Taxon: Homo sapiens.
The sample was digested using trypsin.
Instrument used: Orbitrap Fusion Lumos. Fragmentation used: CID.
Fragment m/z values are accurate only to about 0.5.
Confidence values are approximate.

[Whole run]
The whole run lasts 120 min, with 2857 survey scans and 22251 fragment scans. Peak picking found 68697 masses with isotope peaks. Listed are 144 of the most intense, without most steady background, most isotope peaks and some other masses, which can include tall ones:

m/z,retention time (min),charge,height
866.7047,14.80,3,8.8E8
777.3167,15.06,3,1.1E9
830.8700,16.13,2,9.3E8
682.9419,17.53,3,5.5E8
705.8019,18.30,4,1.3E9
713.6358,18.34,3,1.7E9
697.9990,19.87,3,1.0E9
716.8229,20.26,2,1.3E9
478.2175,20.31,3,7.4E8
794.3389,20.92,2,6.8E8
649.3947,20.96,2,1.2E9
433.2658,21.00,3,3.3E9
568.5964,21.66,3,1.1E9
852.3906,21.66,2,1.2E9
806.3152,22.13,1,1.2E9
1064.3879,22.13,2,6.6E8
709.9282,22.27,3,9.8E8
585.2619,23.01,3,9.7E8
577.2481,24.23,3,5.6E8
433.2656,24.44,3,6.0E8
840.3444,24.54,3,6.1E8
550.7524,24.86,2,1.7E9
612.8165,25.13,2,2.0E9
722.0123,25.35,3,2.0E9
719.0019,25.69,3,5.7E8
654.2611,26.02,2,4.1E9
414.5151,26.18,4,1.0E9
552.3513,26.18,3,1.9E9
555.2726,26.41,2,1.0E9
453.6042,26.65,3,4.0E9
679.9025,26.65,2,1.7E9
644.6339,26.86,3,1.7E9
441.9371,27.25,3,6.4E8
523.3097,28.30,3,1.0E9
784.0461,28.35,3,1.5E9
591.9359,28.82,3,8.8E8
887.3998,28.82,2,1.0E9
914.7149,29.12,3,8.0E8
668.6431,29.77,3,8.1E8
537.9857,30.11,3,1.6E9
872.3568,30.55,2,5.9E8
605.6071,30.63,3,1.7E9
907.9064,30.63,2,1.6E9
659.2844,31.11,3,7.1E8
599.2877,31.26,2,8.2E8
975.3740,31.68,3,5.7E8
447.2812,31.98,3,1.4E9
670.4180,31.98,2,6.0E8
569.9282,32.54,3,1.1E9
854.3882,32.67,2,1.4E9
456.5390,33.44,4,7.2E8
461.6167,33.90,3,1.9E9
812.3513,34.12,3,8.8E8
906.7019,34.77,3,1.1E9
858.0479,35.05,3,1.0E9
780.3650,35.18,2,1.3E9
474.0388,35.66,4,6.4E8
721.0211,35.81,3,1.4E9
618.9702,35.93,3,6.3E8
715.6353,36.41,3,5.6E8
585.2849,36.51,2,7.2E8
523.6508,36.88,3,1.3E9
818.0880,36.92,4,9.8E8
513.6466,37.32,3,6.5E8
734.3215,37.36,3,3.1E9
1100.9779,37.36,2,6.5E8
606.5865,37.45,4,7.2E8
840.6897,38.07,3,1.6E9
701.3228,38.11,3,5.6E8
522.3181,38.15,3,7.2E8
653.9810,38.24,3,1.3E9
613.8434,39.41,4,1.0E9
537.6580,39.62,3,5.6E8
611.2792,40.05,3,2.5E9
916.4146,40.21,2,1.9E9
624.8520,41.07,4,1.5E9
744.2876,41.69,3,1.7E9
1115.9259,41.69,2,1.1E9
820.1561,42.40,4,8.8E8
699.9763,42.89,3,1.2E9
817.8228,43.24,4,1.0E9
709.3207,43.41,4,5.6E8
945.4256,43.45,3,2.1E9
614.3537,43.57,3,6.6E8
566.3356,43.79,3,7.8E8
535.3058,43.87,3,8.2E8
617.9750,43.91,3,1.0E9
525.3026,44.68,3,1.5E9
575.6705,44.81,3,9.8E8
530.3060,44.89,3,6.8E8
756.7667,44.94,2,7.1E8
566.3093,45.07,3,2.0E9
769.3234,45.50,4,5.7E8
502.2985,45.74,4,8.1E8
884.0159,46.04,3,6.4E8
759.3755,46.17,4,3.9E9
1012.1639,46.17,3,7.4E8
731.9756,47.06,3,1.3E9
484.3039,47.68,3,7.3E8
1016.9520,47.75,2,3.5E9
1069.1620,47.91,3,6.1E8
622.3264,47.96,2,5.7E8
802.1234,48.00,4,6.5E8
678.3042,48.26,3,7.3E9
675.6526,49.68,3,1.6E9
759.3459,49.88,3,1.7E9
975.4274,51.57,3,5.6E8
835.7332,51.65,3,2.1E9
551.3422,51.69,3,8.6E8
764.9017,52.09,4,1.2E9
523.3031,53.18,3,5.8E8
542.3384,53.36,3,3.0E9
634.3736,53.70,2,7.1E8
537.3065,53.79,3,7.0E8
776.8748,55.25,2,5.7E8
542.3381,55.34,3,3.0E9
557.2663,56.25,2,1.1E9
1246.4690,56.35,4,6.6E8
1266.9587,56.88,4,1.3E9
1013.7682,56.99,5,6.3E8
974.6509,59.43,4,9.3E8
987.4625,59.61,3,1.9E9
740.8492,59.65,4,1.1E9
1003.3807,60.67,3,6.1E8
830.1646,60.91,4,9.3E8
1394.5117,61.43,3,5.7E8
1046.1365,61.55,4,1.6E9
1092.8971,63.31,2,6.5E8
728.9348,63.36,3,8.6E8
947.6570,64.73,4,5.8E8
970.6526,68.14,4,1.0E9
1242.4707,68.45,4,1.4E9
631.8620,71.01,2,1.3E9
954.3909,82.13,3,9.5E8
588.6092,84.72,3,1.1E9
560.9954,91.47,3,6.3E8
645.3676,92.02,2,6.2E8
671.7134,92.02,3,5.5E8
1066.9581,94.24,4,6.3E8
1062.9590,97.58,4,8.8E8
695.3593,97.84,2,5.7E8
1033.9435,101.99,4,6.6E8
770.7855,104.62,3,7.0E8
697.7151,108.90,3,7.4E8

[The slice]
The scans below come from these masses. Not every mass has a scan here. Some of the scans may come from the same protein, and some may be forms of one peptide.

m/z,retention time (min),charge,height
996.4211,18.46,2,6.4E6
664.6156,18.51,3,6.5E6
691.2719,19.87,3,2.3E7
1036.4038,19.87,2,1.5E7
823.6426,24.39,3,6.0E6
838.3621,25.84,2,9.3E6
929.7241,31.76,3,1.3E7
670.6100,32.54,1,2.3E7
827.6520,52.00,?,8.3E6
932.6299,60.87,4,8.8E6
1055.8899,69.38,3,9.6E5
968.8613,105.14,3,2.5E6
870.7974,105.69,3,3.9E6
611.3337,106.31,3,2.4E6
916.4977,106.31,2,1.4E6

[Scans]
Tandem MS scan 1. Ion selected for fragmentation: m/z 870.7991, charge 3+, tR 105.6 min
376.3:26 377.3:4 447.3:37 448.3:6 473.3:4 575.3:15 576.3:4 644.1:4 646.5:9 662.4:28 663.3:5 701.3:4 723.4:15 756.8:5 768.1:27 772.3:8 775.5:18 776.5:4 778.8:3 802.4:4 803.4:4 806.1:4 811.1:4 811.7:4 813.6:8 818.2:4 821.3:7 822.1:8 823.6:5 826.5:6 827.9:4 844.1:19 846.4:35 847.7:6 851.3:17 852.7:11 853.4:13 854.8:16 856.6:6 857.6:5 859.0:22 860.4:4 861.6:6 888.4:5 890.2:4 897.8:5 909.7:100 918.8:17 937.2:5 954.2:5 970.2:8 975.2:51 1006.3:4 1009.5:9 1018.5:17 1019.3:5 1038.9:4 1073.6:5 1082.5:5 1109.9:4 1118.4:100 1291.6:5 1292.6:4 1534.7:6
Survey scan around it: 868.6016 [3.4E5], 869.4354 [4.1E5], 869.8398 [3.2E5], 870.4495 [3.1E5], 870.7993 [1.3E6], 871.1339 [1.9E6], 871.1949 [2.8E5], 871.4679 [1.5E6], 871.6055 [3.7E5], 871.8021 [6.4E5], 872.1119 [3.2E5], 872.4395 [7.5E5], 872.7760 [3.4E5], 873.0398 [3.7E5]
Putative IDs: {"[TMT6plex]-LENS[Phospho]PVENVTAASTLLSQAK[TMT6plex]": 0.90}
Interpreted peaks: 376.3 = y1; 377.3 = y1 13C; 447.3 = y2; 448.3 = y2 13C; 575.3 = y3; 576.3 = y3 13C; 646.5 = b9^2; 662.4 = y4; 663.3 = y4 13C; 723.4 = b11-18^2; 768.1 = b12^2; 775.5 = y5; 776.5 = y5 13C; 802.4 = b13-18^2; 851.3 = b6-98; 909.7 = b15-18^2; 918.8 = b15^2; 975.2 = b16^2; 1009.5 = b17-18^2; 1018.5 = b17^2; 1073.6 = b18-18^2; 1082.5 = b18^2; 1118.4 = b19^2; 1291.6 = b9; 1292.6 = b9 13C; 1534.7 = b12

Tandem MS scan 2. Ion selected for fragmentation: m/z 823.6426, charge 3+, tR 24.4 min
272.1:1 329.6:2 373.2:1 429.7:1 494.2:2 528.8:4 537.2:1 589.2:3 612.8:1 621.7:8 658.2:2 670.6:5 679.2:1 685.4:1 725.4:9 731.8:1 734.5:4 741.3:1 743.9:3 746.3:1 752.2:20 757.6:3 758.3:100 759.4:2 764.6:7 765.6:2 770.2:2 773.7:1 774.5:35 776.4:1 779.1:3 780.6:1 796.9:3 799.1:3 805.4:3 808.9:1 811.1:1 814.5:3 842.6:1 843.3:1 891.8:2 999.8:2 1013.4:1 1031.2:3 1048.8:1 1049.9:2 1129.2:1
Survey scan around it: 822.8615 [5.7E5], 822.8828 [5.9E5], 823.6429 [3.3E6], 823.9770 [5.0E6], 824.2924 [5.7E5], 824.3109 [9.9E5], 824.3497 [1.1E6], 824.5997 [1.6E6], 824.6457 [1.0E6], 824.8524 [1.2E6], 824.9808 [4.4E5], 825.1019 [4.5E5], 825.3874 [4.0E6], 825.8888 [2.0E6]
Putative IDs: {"[TMT6plex]-DEDS[Phospho]EEDADS[Phospho]EAERETPR": 0.90}
Interpreted peaks: 528.8 = y9-98^2; 589.2 = b3; 743.9 = y13-98^2; 757.6 = b11-98^2; 891.8 = y15-98^2; 1031.2 = b7-98

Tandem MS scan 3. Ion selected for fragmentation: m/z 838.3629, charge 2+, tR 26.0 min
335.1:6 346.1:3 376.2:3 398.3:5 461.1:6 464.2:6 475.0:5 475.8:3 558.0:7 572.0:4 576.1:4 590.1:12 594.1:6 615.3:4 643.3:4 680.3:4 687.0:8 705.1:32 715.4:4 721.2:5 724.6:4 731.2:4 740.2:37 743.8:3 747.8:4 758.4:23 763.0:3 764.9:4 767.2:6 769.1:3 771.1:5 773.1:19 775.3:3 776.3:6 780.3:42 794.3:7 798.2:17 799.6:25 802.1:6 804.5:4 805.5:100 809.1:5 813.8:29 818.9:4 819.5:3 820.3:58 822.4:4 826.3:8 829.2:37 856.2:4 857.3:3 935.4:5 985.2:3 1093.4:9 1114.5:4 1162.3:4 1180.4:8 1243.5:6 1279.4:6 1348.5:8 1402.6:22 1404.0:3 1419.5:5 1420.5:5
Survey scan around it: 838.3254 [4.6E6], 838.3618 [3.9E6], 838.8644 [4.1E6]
Putative IDs: {"[TMT6plex]-S[Phospho]VSGTDVQEEC[Carbamidomethyl]R": 0.95}
Interpreted peaks: 335.1 = y2; 398.3 = b2-98; 464.2 = y3; 576.1 = y4-17; 643.3 = b5-98; 721.2 = y5; 758.4 = b6-98; 820.3 = y6; 829.2 = precursor-18^2; 856.2 = b6; 935.4 = y7; 1093.4 = y9; 1114.5 = b9-98; 1162.3 = y10-18; 1180.4 = y10; 1243.5 = b10-98; 1279.4 = y11

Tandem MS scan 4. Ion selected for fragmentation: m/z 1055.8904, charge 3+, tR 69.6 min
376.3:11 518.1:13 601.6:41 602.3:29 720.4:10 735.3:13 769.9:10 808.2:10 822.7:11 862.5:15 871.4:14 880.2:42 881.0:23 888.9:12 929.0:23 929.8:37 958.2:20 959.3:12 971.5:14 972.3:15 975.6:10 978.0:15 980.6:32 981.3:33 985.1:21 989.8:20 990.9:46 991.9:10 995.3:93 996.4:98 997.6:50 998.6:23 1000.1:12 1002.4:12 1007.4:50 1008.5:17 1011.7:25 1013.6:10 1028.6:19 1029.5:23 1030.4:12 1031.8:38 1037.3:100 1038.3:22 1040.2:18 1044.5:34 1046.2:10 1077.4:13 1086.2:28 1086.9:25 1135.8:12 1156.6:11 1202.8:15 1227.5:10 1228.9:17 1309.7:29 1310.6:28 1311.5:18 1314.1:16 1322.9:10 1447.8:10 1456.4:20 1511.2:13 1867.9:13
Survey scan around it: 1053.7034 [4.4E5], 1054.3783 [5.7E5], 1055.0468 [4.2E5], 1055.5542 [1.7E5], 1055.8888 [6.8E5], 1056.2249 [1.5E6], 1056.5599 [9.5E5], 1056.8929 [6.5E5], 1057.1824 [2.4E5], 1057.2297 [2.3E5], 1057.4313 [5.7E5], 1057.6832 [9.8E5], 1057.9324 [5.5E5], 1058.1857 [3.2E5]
Putative IDs: {"[TMT6plex]-VNPHK[TMT6plex]VS[Phospho]PASSVDSNIPSSQGYK[TMT6plex]": 0.85}
Interpreted peaks: 376.3 = y1; 518.1 = b5^2; 735.3 = b9^2; 822.7 = b12-98^2; 862.5 = b12-18^2; 871.4 = b12^2; 880.2 = b13-98^2; 929.0 = b13^2; 980.6 = b15-98^2; 995.3 = y7; 1029.5 = b15^2; 1037.3 = b16-98^2; 1086.2 = b16^2; 1202.8 = b7-98; 1309.7 = y10; 1310.6 = y10 13C; 1314.1 = b21^2 or y20^2

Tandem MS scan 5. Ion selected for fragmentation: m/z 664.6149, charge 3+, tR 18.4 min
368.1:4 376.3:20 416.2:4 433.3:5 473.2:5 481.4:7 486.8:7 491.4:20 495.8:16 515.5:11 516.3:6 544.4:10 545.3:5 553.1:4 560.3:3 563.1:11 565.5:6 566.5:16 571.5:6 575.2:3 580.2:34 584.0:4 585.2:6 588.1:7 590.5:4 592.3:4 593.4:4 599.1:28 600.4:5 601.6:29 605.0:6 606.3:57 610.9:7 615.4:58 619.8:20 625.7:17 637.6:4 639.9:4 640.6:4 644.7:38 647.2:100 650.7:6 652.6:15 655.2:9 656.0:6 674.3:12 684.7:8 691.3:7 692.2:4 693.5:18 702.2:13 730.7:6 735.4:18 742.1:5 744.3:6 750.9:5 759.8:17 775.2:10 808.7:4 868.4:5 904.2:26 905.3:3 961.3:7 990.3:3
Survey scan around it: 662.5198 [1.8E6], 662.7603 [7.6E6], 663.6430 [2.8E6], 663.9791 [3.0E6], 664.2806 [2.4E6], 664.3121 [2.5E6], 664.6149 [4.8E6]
Putative IDs: {"[TMT6plex]-EGEETEGS[Phospho]EEDDK[TMT6plex]": 0.99}
Interpreted peaks: 376.3 = y1; 416.2 = b2; 473.2 = y2-18; 491.4 = y2; 495.8 = y7-98^2; 560.3 = y8-98^2; 580.2 = b9-98^2; 606.3 = y3; 610.9 = y9-98^2; 644.7 = b10-98^2; 674.3 = b4; 702.2 = b11-98^2; 735.4 = y4; 759.8 = b12-98^2; 775.2 = b5; 904.2 = b6; 905.3 = b6 13C

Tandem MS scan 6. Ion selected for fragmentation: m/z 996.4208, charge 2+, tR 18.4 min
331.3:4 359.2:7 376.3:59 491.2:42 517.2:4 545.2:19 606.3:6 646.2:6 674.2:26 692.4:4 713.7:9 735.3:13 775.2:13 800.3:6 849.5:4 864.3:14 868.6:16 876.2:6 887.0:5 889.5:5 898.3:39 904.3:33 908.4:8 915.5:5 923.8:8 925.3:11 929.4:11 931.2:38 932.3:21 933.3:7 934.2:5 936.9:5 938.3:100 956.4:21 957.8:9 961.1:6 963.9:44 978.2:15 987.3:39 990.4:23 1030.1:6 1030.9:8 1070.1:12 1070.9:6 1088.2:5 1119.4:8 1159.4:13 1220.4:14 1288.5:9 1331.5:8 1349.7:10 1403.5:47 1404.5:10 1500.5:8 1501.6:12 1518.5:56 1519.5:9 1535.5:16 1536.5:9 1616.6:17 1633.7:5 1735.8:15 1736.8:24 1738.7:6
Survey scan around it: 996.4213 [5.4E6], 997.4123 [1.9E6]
Same neutral mass as scan 5, in a different charge state and at about the same time. The peaks in common include scan 5's b4, b5, b6, y1, y2, y3 and y4.
Putative IDs: {"[TMT6plex]-EGEETEGS[Phospho]EEDDK[TMT6plex]": 0.99}
Interpreted peaks: 376.3 = y1; 491.2 = y2; 517.2 = a3; 545.2 = b3; 606.3 = y3; 646.2 = a4; 674.2 = b4; 735.3 = y4; 775.2 = b5; 864.3 = y5; 904.3 = b6; 987.3 = precursor-18^2; 990.4 = y7-98; 1088.2 = y7; 1119.4 = y8-98; 1159.4 = b9-98; 1220.4 = y9-98; 1288.5 = b10-98; 1403.5 = b11-98; 1404.5 = b11-98 13C; 1501.6 = b11; 1518.5 = b12-98; 1519.5 = b12-98 13C; 1535.5 = y12-98; 1536.5 = y12-98 13C; 1616.6 = b12 or y12-17; 1633.7 = y12

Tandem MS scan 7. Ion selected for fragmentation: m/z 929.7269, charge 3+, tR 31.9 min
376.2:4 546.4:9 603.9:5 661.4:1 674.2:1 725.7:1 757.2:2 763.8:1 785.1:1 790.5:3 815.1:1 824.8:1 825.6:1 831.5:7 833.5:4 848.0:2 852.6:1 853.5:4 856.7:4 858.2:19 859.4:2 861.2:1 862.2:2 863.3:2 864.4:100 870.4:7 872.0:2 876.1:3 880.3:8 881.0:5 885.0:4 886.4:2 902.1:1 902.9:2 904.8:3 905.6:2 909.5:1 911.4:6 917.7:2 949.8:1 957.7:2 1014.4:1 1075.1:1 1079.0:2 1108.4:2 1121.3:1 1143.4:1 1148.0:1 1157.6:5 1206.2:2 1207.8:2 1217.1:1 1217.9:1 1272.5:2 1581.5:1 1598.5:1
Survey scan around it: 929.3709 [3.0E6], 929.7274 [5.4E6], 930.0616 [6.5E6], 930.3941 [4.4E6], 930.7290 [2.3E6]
Putative IDs: {"[TMT6plex]-EGEET[Phospho]EGS[Phospho]EEDDK[TMT6plex]ENDK[TMT6plex]": 0.90}
Interpreted peaks: 376.2 = y1; 546.4 = y5^2; 603.9 = y6^2; 757.2 = b5-98; 790.5 = y9^2; 853.5 = y11-98^2; 886.4 = b6-98; 902.9 = y11^2; 1157.6 = b16-98^2; 1598.5 = b12-98

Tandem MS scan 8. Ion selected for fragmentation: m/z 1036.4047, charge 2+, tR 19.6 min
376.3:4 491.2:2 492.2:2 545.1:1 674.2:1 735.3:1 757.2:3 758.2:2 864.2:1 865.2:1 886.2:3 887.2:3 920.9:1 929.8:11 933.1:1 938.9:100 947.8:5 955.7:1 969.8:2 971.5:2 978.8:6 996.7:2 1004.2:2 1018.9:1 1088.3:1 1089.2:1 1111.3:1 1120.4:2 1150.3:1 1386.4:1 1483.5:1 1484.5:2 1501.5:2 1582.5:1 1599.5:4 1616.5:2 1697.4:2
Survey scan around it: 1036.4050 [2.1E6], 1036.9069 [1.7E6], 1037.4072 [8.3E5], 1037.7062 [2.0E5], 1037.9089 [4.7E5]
Relative to scan 6, this peptide measures about 79.97 Da heavier. Recurring here: that scan's y1, y2 and y4.
Putative IDs: {"[TMT6plex]-EGEET[Phospho]EGS[Phospho]EEDDK[TMT6plex]": 0.90}
Interpreted peaks: 376.3 = y1; 491.2 = y2; 735.3 = y4; 757.2 = b5-98; 886.2 = b6-98; 1483.5 = b11-98

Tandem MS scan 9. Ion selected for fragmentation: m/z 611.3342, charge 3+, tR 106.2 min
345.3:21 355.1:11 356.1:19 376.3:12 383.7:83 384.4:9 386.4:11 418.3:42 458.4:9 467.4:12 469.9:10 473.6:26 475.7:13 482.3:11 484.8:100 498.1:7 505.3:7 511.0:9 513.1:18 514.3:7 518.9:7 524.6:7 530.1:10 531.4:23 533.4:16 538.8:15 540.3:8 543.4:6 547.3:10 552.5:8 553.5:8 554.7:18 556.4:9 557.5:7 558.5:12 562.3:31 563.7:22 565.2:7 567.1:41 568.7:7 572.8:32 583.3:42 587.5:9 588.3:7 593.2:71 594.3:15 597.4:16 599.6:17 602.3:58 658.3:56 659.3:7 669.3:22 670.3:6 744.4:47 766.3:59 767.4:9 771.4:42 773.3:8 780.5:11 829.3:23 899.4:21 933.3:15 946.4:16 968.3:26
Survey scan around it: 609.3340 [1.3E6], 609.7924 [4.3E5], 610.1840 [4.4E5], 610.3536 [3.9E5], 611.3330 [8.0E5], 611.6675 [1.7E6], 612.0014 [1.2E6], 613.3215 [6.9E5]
Putative IDs: {"[TMT6plex]-LSLDIQS[Phospho]PPNIGLR": 0.99}
Interpreted peaks: 345.3 = y3; 383.7 = y7^2; 418.3 = y8-98^2; 458.4 = y4 or y8-18^2; 467.4 = y8^2; 482.3 = y9-98^2; 484.8 = b7-98^2; 531.4 = y9^2; 533.4 = b8-98^2; 538.8 = y10-98^2; 543.4 = b3; 658.3 = b4; 659.3 = b4 13C; 669.3 = y6; 670.3 = y6 13C; 744.4 = b11^2; 766.3 = y7; 767.4 = y7 13C; 771.4 = b5; 780.5 = b13-98^2; 899.4 = b6; 933.3 = y8

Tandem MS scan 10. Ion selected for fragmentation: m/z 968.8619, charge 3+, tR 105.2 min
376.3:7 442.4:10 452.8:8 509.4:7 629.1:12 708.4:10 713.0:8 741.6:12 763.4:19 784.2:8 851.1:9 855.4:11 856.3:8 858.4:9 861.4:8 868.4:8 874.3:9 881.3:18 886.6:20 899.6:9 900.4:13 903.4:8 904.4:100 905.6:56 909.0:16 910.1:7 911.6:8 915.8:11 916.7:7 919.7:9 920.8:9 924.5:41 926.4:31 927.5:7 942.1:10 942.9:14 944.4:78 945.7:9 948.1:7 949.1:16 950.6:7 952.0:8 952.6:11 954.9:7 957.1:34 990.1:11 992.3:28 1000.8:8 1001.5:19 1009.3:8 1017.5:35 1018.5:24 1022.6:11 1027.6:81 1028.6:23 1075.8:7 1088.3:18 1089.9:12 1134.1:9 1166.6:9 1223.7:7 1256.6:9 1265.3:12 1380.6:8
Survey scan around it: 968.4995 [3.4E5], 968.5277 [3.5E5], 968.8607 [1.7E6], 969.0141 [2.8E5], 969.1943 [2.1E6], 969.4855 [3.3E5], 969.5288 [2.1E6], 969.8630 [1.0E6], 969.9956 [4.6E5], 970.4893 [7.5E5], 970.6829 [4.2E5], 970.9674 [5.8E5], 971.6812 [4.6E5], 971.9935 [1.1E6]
Putative IDs: {"[TMT6plex]-VLPSSAAATPQQTS[Phospho]PAALPVFNAK[TMT6plex]": 0.95}
Interpreted peaks: 376.3 = y1; 452.8 = y6^2; 509.4 = y7^2; 708.4 = y4; 741.6 = b13^2; 763.4 = y12^2; 855.4 = b7; 904.4 = y6; 905.6 = y6 13C; 909.0 = b16^2; 926.4 = b8; 927.5 = b8 13C; 944.4 = b17^2; 952.0 = b18-98^2; 990.1 = y16^2; 1001.5 = b18^2; 1017.5 = y7; 1018.5 = y7 13C; 1027.6 = b9; 1028.6 = b9 13C; 1089.9 = b20-18^2; 1256.6 = y10; 1265.3 = b23^2; 1380.6 = b12

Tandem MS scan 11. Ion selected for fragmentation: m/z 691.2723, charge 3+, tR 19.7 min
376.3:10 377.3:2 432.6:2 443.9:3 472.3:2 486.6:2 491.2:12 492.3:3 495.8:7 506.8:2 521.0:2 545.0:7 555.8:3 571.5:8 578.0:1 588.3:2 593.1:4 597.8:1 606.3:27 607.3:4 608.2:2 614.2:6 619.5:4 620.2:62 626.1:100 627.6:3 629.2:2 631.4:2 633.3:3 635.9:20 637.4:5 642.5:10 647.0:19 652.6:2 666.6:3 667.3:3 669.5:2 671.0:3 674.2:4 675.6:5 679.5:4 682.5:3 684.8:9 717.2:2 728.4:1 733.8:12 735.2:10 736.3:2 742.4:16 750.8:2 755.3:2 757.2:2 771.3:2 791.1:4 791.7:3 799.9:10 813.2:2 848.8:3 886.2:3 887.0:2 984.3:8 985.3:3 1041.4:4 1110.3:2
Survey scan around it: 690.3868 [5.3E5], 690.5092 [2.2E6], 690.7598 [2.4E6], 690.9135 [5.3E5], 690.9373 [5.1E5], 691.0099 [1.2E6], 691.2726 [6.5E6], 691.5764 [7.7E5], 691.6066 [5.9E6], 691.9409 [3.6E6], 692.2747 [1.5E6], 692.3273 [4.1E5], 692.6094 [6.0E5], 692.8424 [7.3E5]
Same neutral mass as scan 8, at another charge and at about the same time. Shared peaks include that scan's y1, y2 and y4.
Putative IDs: {"[TMT6plex]-EGEET[Phospho]EGS[Phospho]EEDDK[TMT6plex]": 0.99}
Interpreted peaks: 376.3 = y1; 377.3 = y1 13C; 443.9 = b6-98^2; 491.2 = y2; 492.3 = y2 13C; 495.8 = y7-98^2; 555.8 = b8-98^2; 606.3 = y3; 607.3 = y3 13C; 620.2 = b9-98^2; 674.2 = b4; 684.8 = b10-98^2; 733.8 = b10^2; 735.2 = y4; 736.3 = y4 13C; 742.4 = b11-98^2; 799.9 = b12-98^2; 886.2 = b6-98; 887.0 = b6-98 13C; 984.3 = b6; 985.3 = b6 13C; 1041.4 = b7; 1110.3 = b8-98

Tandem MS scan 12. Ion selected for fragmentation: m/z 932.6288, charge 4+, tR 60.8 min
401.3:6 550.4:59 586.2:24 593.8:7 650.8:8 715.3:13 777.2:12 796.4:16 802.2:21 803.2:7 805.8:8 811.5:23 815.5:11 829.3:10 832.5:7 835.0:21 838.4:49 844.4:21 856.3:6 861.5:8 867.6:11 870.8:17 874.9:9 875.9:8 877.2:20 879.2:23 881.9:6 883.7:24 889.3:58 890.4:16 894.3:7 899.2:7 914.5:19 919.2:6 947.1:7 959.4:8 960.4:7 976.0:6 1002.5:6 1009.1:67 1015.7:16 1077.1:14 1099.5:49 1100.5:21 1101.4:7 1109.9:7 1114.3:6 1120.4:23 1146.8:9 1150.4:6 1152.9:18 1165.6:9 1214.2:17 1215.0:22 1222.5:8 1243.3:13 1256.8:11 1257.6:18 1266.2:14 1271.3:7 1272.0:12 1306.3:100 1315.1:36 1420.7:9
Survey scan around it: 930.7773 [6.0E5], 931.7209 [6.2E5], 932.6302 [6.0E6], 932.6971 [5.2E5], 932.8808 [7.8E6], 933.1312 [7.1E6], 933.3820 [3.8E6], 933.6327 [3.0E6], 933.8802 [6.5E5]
Putative IDs: {"[TMT6plex]-ESESALMEDRDES[Phospho]EVS[Phospho]DEGGSPISSEGQEPR": 0.30, "[TMT6plex]-ES[Phospho]ESALMEDRDESEVS[Phospho]DEGGSPISSEGQEPR": 0.20, "[TMT6plex]-ES[Phospho]ESALMEDRDESEVSDEGGS[Phospho]PISSEGQEPR": 0.15, "[TMT6plex]-ESES[Phospho]ALMEDRDESEVS[Phospho]DEGGSPISSEGQEPR": 0.15}
Interpreted peaks (best match): 401.3 = y3; 550.4 = y10^2; 586.2 = y5; 593.8 = y11^2; 650.8 = y13^2; 715.3 = y6; 802.2 = y7; 803.2 = y7 13C; 811.5 = b12^2; 856.3 = y16^2; 874.9 = y23^3; 889.3 = y8; 890.4 = y8 13C; 959.4 = b7-18 or b14^2; 1002.5 = y9; 1009.1 = b15^2; 1099.5 = y10; 1100.5 = y10 13C; 1165.6 = b18-98^2; 1214.2 = b18^2; 1222.5 = b20-98^2; 1243.3 = b19^2 or y12; 1266.2 = b21-98^2; 1272.0 = b20^2; 1306.3 = b21-18^2 or b21-17^2; 1315.1 = b21^2

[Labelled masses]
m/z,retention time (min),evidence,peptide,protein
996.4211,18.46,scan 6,[TMT6plex]-EGEETEGS[Phospho]EEDDK[TMT6plex],NASP
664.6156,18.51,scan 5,[TMT6plex]-EGEETEGS[Phospho]EEDDK[TMT6plex],NASP
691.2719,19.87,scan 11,[TMT6plex]-EGEET[Phospho]EGS[Phospho]EEDDK[TMT6plex],NASP
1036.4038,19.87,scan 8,[TMT6plex]-EGEET[Phospho]EGS[Phospho]EEDDK[TMT6plex],NASP
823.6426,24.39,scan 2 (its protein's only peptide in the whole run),[TMT6plex]-DEDS[Phospho]EEDADS[Phospho]EAERETPR,DEAF1 (rests on one peptide)
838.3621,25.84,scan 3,[TMT6plex]-S[Phospho]VSGTDVQEEC[Carbamidomethyl]R,NASP
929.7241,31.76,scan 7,[TMT6plex]-EGEET[Phospho]EGS[Phospho]EEDDK[TMT6plex]ENDK[TMT6plex],NASP
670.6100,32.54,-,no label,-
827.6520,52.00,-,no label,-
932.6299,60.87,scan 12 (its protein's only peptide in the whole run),[TMT6plex]-ESESALMEDRDES[Phospho]EVS[Phospho]DEGGSPISSEGQEPR (only a guess),"GAK, if the peptide is right (rests on one peptide)"
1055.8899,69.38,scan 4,[TMT6plex]-VNPHK[TMT6plex]VS[Phospho]PASSVDSNIPSSQGYK[TMT6plex],AFF4
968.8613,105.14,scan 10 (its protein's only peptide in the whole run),[TMT6plex]-VLPSSAAATPQQTS[Phospho]PAALPVFNAK[TMT6plex],EPC1 (rests on one peptide)
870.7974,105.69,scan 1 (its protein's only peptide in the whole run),[TMT6plex]-LENS[Phospho]PVENVTAASTLLSQAK[TMT6plex],ESCO1 (rests on one peptide)
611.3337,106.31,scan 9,[TMT6plex]-LSLDIQS[Phospho]PPNIGLR,BRWD1
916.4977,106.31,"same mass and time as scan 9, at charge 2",[TMT6plex]-LSLDIQS[Phospho]PPNIGLR,BRWD1

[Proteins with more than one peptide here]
- Scans 3, 5, 6, 7, 8 and 11: 3 peptides of Nuclear autoantigenic sperm protein (NASP, P49321). These scans cover residues 244-255 and 473-489 of its 788 residues.